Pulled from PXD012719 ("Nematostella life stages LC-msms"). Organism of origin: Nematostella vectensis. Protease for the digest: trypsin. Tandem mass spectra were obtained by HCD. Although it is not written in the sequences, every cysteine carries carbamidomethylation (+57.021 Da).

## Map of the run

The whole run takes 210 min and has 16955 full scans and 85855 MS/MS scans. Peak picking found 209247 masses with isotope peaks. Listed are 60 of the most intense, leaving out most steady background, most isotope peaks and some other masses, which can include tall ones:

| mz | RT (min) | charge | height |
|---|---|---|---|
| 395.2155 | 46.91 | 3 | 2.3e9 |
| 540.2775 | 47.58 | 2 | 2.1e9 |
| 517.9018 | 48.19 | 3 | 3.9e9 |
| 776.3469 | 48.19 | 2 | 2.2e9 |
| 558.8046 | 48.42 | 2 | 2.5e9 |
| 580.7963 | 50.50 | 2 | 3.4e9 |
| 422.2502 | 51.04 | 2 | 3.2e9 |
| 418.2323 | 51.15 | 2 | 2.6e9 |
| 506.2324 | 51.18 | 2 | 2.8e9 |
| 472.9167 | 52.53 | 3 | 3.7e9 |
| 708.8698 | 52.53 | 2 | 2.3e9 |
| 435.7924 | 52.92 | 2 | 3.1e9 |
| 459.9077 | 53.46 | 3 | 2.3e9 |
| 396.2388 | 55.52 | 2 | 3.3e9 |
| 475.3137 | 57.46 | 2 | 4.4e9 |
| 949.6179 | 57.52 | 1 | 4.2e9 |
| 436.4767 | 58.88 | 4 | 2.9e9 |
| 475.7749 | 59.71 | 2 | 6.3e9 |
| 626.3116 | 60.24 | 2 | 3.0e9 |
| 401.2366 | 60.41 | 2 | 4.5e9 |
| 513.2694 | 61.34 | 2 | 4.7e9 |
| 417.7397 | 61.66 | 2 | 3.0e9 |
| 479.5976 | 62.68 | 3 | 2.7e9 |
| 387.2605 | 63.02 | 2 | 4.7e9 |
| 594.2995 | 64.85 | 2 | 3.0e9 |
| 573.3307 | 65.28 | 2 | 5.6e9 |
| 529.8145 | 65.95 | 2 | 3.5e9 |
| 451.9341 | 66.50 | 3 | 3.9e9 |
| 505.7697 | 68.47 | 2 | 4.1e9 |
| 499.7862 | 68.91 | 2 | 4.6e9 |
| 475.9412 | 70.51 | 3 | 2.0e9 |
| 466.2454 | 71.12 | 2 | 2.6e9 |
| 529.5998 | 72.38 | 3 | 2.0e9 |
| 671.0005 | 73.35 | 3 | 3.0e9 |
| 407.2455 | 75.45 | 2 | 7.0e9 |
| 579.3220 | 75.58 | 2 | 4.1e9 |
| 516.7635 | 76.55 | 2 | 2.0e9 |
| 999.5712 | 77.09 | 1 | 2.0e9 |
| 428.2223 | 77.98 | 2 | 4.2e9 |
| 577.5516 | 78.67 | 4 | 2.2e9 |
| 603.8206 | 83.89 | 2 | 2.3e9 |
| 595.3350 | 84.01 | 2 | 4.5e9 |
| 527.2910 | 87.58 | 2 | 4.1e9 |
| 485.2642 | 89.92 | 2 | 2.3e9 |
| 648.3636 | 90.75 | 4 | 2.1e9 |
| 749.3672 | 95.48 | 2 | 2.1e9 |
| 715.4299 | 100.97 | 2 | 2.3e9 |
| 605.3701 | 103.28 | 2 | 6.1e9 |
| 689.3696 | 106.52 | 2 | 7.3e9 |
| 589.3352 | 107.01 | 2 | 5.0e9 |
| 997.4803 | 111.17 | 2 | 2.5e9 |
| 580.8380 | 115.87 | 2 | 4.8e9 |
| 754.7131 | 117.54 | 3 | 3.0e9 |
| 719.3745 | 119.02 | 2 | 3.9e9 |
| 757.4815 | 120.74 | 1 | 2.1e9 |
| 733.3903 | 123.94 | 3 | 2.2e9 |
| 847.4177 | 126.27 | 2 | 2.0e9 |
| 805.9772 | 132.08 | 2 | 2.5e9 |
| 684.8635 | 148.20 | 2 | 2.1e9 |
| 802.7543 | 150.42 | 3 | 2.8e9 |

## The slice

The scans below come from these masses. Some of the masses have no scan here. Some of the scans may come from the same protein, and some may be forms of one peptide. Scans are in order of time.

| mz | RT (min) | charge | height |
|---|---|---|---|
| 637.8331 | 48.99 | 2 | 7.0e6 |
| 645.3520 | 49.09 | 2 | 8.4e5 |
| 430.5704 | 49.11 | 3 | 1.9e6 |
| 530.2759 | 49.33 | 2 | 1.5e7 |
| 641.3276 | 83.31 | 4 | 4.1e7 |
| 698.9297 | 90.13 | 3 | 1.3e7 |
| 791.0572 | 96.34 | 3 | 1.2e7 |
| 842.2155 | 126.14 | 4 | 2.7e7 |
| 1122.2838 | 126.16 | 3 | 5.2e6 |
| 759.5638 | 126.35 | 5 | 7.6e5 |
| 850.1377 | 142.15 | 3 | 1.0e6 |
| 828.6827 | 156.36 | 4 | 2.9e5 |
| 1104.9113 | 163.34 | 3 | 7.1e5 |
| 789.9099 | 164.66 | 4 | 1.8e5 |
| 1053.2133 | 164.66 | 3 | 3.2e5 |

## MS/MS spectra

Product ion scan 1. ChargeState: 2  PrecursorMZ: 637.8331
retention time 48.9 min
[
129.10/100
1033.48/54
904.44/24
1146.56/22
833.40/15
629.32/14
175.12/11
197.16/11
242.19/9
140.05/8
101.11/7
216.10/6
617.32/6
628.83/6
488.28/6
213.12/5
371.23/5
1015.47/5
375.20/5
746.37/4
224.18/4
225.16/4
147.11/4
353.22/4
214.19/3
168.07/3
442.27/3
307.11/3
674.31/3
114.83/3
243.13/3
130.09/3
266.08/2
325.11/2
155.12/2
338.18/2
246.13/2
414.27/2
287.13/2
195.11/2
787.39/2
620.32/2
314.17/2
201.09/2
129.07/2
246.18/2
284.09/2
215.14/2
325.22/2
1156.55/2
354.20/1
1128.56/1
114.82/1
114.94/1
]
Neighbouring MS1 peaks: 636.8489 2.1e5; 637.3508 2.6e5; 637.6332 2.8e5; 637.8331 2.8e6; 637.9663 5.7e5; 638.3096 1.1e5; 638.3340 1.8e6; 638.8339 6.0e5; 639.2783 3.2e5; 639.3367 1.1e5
Assigned peaks: y1+ +R 175.12, y3+ +AE 375.20, y4+ +I 488.28, y5+ +E 617.32, y6+ +E 746.37, y7+ +S 833.40, y8+ +A 904.44, y9+ +E 1033.48, y10+ +I 1146.56, b2+ +KI 242.19, b3+ +E 371.23, b4+ +A 442.27, b7+ +SEE 787.39, y2-NH3+ 287.13, y9-H2O+ 1015.47, y10-H2O+ 1128.56, b2-H2O+ 224.18, b2-NH3+ 225.16, b3-H2O+ 353.22, b3-NH3+ 354.20, a1+ 101.11, a2+ 214.19, a4+ 414.27, precursor-H2O++ 628.83, precursor-NH3++ 629.32, int EA 201.09, int IE-CO 215.14, int IE 243.13, int IEA 314.17
Potential peptides:
- KIEASEEIAER (0.99)

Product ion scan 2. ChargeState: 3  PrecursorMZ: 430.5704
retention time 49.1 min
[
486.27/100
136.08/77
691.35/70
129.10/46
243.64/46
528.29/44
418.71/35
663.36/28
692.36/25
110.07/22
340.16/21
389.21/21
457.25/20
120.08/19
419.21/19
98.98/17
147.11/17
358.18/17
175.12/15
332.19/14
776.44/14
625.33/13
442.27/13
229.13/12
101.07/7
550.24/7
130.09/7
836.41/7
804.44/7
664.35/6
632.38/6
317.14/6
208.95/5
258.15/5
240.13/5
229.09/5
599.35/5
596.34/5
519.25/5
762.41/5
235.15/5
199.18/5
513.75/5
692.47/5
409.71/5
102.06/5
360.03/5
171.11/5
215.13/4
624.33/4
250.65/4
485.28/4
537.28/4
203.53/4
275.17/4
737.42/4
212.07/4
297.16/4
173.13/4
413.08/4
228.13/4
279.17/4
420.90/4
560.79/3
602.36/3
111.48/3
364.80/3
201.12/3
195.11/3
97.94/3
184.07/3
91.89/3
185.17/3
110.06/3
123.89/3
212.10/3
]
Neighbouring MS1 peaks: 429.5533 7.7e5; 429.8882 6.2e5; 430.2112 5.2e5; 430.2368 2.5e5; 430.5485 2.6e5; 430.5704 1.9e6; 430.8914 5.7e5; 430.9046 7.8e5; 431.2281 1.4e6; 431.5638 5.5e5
Assigned peaks: y1+ +K 147.11, y2+ +Q 275.17, y3+ +G 332.19, y4+ +G 389.21, y5+ +P 486.27, y5++ 243.64, y6+ +L 599.35, y7+ +Y 762.41, b4+ 457.25, b4++ 229.13, b5+ +A 528.29, b6+ +Y 691.35, b7+ +L 804.44, y1-H2O+ 129.10, y1-NH3+ 130.09, y2-NH3+ 258.15, a6+ 663.36, a7+ 776.44, int VA 171.11, int PGGQ 340.16, imm. Q 101.07, imm. Y 136.08
Potential peptides:
- SRNVAYLPGGQK (0.99)

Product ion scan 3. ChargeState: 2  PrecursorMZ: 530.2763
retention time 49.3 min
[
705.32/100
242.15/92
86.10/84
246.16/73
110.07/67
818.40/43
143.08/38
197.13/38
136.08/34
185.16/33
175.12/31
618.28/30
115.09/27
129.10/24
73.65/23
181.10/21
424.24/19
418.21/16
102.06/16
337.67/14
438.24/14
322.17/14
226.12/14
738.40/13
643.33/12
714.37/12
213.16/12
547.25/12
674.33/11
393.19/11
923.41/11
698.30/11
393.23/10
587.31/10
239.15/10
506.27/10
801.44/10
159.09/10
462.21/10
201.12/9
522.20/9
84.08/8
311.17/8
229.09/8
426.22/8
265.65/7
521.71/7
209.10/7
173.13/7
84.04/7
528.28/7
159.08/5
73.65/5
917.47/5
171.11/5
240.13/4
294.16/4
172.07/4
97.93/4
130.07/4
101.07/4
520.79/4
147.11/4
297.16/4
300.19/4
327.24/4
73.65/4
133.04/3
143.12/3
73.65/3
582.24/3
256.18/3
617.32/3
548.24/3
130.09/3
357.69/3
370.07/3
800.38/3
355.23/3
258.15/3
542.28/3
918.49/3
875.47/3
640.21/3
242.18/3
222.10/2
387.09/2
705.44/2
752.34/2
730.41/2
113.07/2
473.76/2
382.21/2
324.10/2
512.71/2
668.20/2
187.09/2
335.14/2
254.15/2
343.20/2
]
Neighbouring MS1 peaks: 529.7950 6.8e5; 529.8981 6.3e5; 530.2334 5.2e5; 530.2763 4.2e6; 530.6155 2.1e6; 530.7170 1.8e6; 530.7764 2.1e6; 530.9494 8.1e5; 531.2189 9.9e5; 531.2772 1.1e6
Assigned peaks: y1+ +R 175.12, y2+ +A 246.16, y4+ +GD 418.21, y5+ +E 547.25, y6+ +A 618.28, y7+ +S 705.32, y8+ +I 818.40, y9+ +V 917.47, b2+ +AA 143.08, b3+ +V 242.15, b4+ +I 355.23, a2+ 115.09, a4+ 327.24, int AV-CO 143.12, int SA 159.08, int AV 171.11, int IS-CO 173.13, int VI-CO 185.16, int IS 201.12, int VI 213.16, int VIS 300.19, imm. E-H2O 84.04, imm. L/I 86.10, imm. E 102.06
Potential peptides:
- AAVISAEGDAR (0.99)

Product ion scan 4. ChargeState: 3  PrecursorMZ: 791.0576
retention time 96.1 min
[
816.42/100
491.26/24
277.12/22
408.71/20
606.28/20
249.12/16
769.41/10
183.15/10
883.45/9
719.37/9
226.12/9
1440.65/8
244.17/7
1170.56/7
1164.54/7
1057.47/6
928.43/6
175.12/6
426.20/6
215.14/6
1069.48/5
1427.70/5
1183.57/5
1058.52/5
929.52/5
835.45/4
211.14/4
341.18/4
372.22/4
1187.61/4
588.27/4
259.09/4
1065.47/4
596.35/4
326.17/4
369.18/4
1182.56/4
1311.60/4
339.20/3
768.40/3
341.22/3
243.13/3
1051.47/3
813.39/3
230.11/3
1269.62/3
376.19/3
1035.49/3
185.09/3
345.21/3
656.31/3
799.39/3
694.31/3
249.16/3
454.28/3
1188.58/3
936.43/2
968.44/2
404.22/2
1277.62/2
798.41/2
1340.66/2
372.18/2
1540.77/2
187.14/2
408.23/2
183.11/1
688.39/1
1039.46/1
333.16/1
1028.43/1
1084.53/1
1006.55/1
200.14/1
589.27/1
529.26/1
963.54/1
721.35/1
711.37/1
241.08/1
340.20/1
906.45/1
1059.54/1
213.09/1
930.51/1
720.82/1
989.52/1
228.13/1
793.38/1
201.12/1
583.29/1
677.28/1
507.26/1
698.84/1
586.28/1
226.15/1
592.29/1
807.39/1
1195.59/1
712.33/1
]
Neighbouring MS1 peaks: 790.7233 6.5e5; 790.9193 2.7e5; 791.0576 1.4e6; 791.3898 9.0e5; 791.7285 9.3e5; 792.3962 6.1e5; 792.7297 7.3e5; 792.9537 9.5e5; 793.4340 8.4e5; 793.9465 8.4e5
Assigned peaks: y4+ 454.28, y6+ +AA 596.35, y7+ +D 711.37, y8+ +G 768.40, y9+ +C 928.43, y10+ +E 1057.47, y11+ +L 1170.56, y12+ +V 1269.62, y13+ +A 1340.66, y14+ +S 1427.70, y15+ +I 1540.77, y17++ +PQ 883.45, b2+ +QT 230.11, b6+ 606.28, y8-NH3++ 376.19, y10-H2O+ 1039.46, b2-NH3+ 213.09, b4-NH3+ 369.18, b5-NH3+ 426.20, b6-H2O+ 588.27, b6-NH3+ 589.27, b8-H2O+ 813.39, b11-H2O+ 1084.53
Potential peptides:
- QTGVGYPQISAVLECGDAAHGLK (0.90)

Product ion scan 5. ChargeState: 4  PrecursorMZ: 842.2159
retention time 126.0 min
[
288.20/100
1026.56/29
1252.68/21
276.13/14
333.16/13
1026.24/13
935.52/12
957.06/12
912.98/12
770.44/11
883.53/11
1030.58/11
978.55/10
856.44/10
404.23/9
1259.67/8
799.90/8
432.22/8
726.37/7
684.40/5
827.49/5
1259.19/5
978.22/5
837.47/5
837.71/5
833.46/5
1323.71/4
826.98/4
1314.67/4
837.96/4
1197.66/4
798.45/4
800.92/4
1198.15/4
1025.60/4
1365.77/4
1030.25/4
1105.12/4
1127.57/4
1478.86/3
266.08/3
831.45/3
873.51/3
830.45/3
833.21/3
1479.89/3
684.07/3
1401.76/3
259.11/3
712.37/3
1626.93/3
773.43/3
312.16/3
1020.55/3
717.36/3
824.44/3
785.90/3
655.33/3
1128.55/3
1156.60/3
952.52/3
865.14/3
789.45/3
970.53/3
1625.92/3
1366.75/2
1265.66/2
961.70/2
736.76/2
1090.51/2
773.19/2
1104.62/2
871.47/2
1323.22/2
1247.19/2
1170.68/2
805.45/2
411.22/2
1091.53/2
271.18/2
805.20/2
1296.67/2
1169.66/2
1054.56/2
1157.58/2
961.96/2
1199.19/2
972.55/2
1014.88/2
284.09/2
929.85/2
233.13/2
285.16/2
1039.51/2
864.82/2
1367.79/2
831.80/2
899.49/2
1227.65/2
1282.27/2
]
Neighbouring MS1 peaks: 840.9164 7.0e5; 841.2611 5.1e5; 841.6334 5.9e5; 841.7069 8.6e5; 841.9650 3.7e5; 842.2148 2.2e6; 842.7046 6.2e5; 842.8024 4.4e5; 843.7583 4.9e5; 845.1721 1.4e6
Assigned peaks: y2+ +IR 288.20, y7+ 873.51, y12++ 770.44, y13++ +I 826.98, y14++ +L 883.53, y15++ +F 957.06, y16++ +H 1025.60, y16+++ 684.07, y18++ +GT 1104.62, y18+++ 736.76, y20++ +GE 1197.66, y21++ +V 1247.19, y21+++ 831.80, y22+++ +V 864.82, y24+++ +PD 935.52, y25+++ +K 978.22, y27+++ +GV 1030.25, b2+ +FQ 276.13, b3+ +G 333.16, b4+ +V 432.22, b8+ 871.47, b9+ +V 970.53, b11+ +GE 1156.60, b13+ +GT 1314.67, b14++ +H 726.37, b15++ +F 799.90, b16++ +L 856.44, b17++ +I 912.98, b19++ +PW 1054.56, y2-NH3+ 271.18, b2-NH3+ 259.11, b9-H2O+ 952.52, b13-H2O+ 1296.67, b14-H2O++ 717.36, a4+ 404.23, precursor-NH3++++ 837.47, int QGV 285.16, int PDV 312.16, int PDVV 411.22, y16+++ isotope 684.40, y13++ isotope 827.49, y25+++ isotope 978.55, y27+++ isotope 1030.58, y18++ isotope 1105.12
Potential peptides:
- FQGVKPDVVGEGTHFLIPWVQRPIIFDIR selected as M+2 (0.99)

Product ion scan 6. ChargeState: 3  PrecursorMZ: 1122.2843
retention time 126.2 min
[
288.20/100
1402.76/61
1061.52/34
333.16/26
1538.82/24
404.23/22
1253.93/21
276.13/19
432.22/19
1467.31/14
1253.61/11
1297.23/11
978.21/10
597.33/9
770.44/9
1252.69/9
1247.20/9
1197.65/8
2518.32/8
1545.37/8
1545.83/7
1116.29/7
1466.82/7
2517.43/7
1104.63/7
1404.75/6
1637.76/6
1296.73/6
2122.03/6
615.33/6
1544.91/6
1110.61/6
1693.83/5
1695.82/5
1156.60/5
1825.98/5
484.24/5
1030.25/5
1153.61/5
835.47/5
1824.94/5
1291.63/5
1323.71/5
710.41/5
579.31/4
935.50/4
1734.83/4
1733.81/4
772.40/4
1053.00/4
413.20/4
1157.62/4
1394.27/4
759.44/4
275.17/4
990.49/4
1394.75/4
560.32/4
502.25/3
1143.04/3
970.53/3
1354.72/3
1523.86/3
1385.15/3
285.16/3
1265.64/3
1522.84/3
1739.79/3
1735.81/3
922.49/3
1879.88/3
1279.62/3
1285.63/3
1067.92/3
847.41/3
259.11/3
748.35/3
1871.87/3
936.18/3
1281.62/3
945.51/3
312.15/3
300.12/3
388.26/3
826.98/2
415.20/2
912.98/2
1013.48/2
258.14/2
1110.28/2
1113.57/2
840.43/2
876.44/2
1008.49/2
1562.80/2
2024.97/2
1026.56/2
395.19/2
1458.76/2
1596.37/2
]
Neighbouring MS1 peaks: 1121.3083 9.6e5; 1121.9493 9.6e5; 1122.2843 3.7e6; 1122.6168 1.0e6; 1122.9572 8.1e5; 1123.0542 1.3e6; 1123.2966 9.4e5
Assigned peaks: y2+ +IR 288.20, y12++ 770.44, y13++ +I 826.98, y18++ 1104.63, y20++ +GE 1197.65, y21++ +V 1247.20, y22++ +V 1296.73, y24++ +PD 1402.76, y25++ +K 1466.82, y27+++ +GV 1030.25, b2+ +FQ 276.13, b3+ +G 333.16, b4+ +V 432.22, b5+ +K 560.32, b7+ +PD 772.40, b9+ +VV 970.53, b11+ +GE 1156.60, b17+ 1824.94, b17++ 912.98, b27++ 1538.82, y6-NH3+ 759.44, y12-NH3+ 1522.84, y24-NH3++ 1394.27, b2-NH3+ 259.11, b4-NH3+ 415.20, a4+ 404.23, precursor-NH3+++ 1116.29, int QGV 285.16, int PDV 312.15, y22++ isotope 1297.23, y25++ isotope 1467.31, y12-NH3+ isotope 1523.86
Potential peptides:
- FQGVKPDVVGEGTHFLIPWVQRPIIFDIR selected as M+1 (0.90)

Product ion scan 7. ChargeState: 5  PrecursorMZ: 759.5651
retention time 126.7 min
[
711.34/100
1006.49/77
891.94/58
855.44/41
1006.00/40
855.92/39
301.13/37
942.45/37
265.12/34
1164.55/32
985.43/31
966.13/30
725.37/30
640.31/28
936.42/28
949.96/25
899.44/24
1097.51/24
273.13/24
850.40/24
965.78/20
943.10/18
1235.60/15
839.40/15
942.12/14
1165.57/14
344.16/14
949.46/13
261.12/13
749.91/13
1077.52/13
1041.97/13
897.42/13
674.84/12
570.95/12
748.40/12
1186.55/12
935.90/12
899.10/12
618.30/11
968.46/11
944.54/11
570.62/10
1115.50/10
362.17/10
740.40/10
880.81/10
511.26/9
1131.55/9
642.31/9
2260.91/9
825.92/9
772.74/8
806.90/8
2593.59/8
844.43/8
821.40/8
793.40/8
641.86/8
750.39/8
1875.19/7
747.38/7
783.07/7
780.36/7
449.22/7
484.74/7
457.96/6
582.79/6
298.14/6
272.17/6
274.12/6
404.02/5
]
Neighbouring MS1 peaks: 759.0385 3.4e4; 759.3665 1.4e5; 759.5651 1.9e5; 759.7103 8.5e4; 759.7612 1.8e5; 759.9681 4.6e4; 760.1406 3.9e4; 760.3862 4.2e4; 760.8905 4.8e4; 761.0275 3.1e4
Assigned peaks: y6+ 747.38, y8+ +MA 949.46, y9+ +G 1006.49, y10+ +A 1077.52, y11+ +S 1164.55, y11++ 582.79, y12+ +A 1235.60, y12++ 618.30, y13++ +I 674.84, y14++ +T 725.37, y15++ +Y 806.90, y16++ +P 855.44, y16+++ 570.62, y25+++ 899.10, y26+++ +E 942.12, y27+++ +A 965.78, b2+ +HY 301.13, b4+ +PI 511.26, b5+ +E 640.31, b6+ +A 711.34, b7+ +W 897.42, b7++ 449.22, b8+ +A 968.46, b8++ 484.74, b9+ +E 1097.51, b16++ 935.90, b17++ +V 985.43, b18++ +L 1041.97, a2+ 273.13, int YP 261.12, int YT 265.12, y16+++ isotope 570.95, y25+++ isotope 899.44, y26+++ isotope 942.45
Potential peptides:
- HYPIEAWAEFASEHSDVLPYTIASAGMADKDLEK selected as M+2 (0.99)

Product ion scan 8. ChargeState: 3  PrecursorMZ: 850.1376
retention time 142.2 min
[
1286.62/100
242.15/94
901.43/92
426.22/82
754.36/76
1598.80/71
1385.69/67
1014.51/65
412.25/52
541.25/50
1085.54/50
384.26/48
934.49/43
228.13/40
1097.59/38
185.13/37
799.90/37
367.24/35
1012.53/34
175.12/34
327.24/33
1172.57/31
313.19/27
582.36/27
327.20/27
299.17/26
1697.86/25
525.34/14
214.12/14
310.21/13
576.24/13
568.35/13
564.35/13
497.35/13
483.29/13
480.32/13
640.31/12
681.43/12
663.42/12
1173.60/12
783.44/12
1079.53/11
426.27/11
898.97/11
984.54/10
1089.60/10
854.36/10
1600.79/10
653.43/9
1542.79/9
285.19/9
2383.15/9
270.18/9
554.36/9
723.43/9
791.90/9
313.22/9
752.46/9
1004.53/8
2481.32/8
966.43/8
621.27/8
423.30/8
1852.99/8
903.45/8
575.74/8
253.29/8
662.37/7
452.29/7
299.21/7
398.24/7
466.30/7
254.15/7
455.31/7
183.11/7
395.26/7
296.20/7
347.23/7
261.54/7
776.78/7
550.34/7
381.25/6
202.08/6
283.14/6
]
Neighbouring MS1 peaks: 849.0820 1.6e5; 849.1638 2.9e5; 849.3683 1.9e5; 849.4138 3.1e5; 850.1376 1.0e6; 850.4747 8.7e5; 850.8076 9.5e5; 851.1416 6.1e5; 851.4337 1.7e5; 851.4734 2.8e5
Assigned peaks: y1+ +R 175.12, y4+ +GGH 426.22, y5+ +D 541.25, y6+ +V 640.31, y7+ +N 754.36, y8+ +F 901.43, y9+ +L 1014.51, y10+ +A 1085.54, y11+ +S 1172.57, y12+ +N 1286.62, y13+ +V 1385.69, y16+ +GGV 1598.80, y16++ 799.90, y17+ +V 1697.86, y18++ +V 898.97, y19++ +A 934.49, y21++ +GV 1012.53, y23++ +GL 1097.59, b2+ +LA 185.13, b3+ +G 242.15, b5+ +LG 412.25, b6+ +L 525.34, b7+ +G 582.36, b8+ +V 681.43, b9+ +A 752.46, b7-H2O+ 564.35, b8-H2O+ 663.42, a5+ 384.26, a7+ 554.36, a8+ 653.43, int VN 214.12, int GLG 228.13, int LGV 270.18, int AGLG 299.17, int VVN 313.19, int GLGV 327.20
Potential peptides:
- LAGLGLGVAVVGGVVNSALFNVDGGHR (0.99)

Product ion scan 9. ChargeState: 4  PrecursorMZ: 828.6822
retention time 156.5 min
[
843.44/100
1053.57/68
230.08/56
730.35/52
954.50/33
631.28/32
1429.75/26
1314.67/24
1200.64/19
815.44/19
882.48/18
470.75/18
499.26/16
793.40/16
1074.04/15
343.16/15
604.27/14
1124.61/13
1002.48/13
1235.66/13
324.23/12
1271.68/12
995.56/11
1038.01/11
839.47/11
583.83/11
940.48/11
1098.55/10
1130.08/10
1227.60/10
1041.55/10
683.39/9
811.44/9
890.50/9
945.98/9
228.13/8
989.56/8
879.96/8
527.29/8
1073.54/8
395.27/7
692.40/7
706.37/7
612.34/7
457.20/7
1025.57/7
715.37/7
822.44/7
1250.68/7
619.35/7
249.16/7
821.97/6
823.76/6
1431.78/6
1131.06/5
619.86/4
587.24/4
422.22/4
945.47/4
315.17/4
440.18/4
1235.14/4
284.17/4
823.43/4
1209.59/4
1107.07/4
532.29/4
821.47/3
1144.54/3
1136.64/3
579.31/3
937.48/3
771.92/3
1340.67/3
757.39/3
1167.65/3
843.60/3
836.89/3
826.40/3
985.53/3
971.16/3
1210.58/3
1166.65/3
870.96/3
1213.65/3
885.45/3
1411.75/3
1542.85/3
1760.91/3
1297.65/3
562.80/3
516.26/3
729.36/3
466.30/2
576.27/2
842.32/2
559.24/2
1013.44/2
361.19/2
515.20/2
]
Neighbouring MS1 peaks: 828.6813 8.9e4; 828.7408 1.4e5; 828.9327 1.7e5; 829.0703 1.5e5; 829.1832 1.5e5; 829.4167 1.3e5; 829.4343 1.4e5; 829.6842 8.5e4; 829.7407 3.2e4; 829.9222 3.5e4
Assigned peaks: y2+ +HK 284.17, y4+ +SQ 499.26, y5+ +L 612.34, y6+ +A 683.39, y7+ +Q 811.44, y8+ +A 882.48, y9+ +L 995.56, y10+ +E 1124.61, y10++ 562.80, y11+ +F 1271.68, y13+ +GT 1429.75, y13++ 715.37, y14+ +I 1542.85, y14++ 771.92, y15++ +T 822.44, y16++ +D 879.96, y17++ +M 945.47, y18++ +N 1002.48, y19++ +A 1038.01, y20++ +A 1073.54, y21++ +I 1130.08, y23++ +PI 1235.14, y23+++ 823.76, y27+++ 971.16, b4+ 516.26, b5+ +D 631.28, b6+ +V 730.35, b7+ +I 843.44, b7++ 422.22, b8+ +P 940.48, b8++ 470.75, b9+ +I 1053.57, b9++ 527.29, b10+ +I 1166.65, b10++ 583.83, b11++ +A 619.35, b16++ 885.45, y13-H2O+ 1411.75, y13-H2O++ 706.37, y16-H2O++ 870.96, b7-NH3+ 826.40, a7+ 815.44, int IPI 324.23, int PIIA 395.27, int PIIAA 466.30, y17++ isotope 945.98, y20++ isotope 1074.04, b10+ isotope 1167.65
Potential peptides:
- RFPDDVIPIIAANMDTIGTFELAQALSQHK (0.99)

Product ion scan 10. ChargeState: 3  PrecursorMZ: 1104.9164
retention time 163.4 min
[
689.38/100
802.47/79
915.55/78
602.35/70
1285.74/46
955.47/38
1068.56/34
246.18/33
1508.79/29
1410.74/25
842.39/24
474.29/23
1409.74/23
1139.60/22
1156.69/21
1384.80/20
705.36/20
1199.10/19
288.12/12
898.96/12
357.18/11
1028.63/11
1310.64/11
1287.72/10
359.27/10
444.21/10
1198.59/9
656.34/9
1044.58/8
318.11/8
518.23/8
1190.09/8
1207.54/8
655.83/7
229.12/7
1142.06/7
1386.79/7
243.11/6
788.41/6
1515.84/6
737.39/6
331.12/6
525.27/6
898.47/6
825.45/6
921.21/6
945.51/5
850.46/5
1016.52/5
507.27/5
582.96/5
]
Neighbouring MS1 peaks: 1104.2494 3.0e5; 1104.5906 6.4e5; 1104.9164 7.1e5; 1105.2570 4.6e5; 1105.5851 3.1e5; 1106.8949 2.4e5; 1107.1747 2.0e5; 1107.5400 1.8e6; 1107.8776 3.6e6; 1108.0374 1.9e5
Assigned peaks: y2+ +VK 246.18, y3+ +I 359.27, y4+ +D 474.29, y6+ +GA 602.35, y7+ +S 689.38, y8+ +L 802.47, y9+ +I 915.55, y10+ +L 1028.63, y11+ +Q 1156.69, y12+ +E 1285.74, y13+ +V 1384.80, y14+ +M 1515.84, b7+ 842.39, b8+ +I 955.47, b9+ +I 1068.56, b10+ +A 1139.60, b12+ +GN 1310.64, b12++ 655.83, b13+ +V 1409.74, b13++ 705.36, b14+ +V 1508.79, b21++ 1142.06, b22++ +L 1198.59, b22-NH3++ 1190.09, b27-NH3++ 1410.74, int VE 229.12, int AGN 243.11, int TGE 288.12, int GEM 318.11, int SGAD 331.12, int VEQ 357.18, b22++ isotope 1199.10
Potential peptides:
- SMFPEHIIIAGNVVTGEMVEQLILSGADIVK selected as M+2 (0.99)

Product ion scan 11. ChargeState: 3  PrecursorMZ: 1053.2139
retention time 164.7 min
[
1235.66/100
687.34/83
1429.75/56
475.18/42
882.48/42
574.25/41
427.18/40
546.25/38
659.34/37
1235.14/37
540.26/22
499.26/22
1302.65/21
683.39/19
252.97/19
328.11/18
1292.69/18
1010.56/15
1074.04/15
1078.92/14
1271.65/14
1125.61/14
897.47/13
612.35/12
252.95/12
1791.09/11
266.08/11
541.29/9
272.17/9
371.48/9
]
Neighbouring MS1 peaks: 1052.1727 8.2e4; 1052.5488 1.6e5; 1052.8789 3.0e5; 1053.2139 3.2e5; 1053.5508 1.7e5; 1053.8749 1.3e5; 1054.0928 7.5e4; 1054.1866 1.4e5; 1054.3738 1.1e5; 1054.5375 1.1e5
Assigned peaks: y4+ 499.26, y5+ +L 612.35, y6+ +A 683.39, y8+ +AQ 882.48, y11+ +FEL 1271.65, y13+ +GT 1429.75, y23++ 1235.14, b4+ 475.18, b5+ +V 574.25, b6+ +I 687.34, b8+ +PI 897.47, b9+ +I 1010.56, a5+ 546.25, a6+ 659.34, int PDD 328.11, int PDDV 427.18, int PDDVI 540.26
Potential peptides:
- FPDDVIPIIAANMDTIGTFELAQALSQHK selected as M+2 (0.90)

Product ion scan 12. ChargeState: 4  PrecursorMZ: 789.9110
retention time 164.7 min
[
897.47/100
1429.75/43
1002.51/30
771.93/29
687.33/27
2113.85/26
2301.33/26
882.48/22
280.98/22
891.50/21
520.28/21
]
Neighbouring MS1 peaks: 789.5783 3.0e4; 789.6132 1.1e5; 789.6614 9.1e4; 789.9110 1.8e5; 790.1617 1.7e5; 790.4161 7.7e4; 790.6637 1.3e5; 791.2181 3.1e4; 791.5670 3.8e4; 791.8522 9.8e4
Assigned peaks: y8+ 882.48, y13+ 1429.75, y14++ +I 771.93, y18++ 1002.51, b6+ 687.33, b8+ +PI 897.47
Potential peptides:
- FPDDVIPIIAANMDTIGTFELAQALSQHK selected as M+1 (0.60)

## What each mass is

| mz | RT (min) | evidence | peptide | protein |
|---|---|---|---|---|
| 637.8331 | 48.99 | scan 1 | KIEASEEIAER | Prohibitin (A7RG85) |
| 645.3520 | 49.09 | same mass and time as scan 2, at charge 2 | SRNVAYLPGGQK | Prohibitin (A7RG85) |
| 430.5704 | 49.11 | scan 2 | SRNVAYLPGGQK | Prohibitin (A7RG85) |
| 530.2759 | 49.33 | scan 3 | AAVISAEGDAR | Prohibitin (A7RG85) |
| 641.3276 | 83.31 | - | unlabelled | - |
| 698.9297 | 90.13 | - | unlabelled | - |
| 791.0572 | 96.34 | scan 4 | QTGVGYPQISAVLECGDAAHGLK | GMP reductase (A7SWU4) |
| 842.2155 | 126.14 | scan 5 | FQGVKPDVVGEGTHFLIPWVQRPIIFDIR selected as M+2 | Prohibitin (A7RG85) |
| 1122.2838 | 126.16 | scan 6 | FQGVKPDVVGEGTHFLIPWVQRPIIFDIR selected as M+1 | Prohibitin (A7RG85) |
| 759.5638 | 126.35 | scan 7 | HYPIEAWAEFASEHSDVLPYTIASAGMADKDLEK selected as M+2 | GMP reductase (A7SWU4) |
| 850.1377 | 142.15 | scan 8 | LAGLGLGVAVVGGVVNSALFNVDGGHR | Prohibitin (A7RG85) |
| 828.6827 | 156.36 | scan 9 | RFPDDVIPIIAANMDTIGTFELAQALSQHK | GMP reductase (A7SWU4) |
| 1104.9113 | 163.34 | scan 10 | SMFPEHIIIAGNVVTGEMVEQLILSGADIVK selected as M+2 | GMP reductase (A7SWU4) |
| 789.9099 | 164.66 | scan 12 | FPDDVIPIIAANMDTIGTFELAQALSQHK selected as M+1 (uncertain) | GMP reductase (A7SWU4), if the peptide is right |
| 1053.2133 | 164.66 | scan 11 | FPDDVIPIIAANMDTIGTFELAQALSQHK selected as M+2 | GMP reductase (A7SWU4) |

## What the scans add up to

- Scans 1, 2, 3, 5, 6 and 8: 5 peptides of Prohibitin (NEMVEDRAFT_v1g177481, A7RG85). These scans cover residues 9-35, 42-70, 209-219, 240-250 and 254-265 of its 274 residues.
- Scans 4, 7, 9, 10 and 11: 5 peptides of GMP reductase (NEMVEDRAFT_v1g227565, A7SWU4). These scans cover residues 44-73, 81-114, 149-179 and 193-215 of its 287 residues. Scan 12 may belong here too.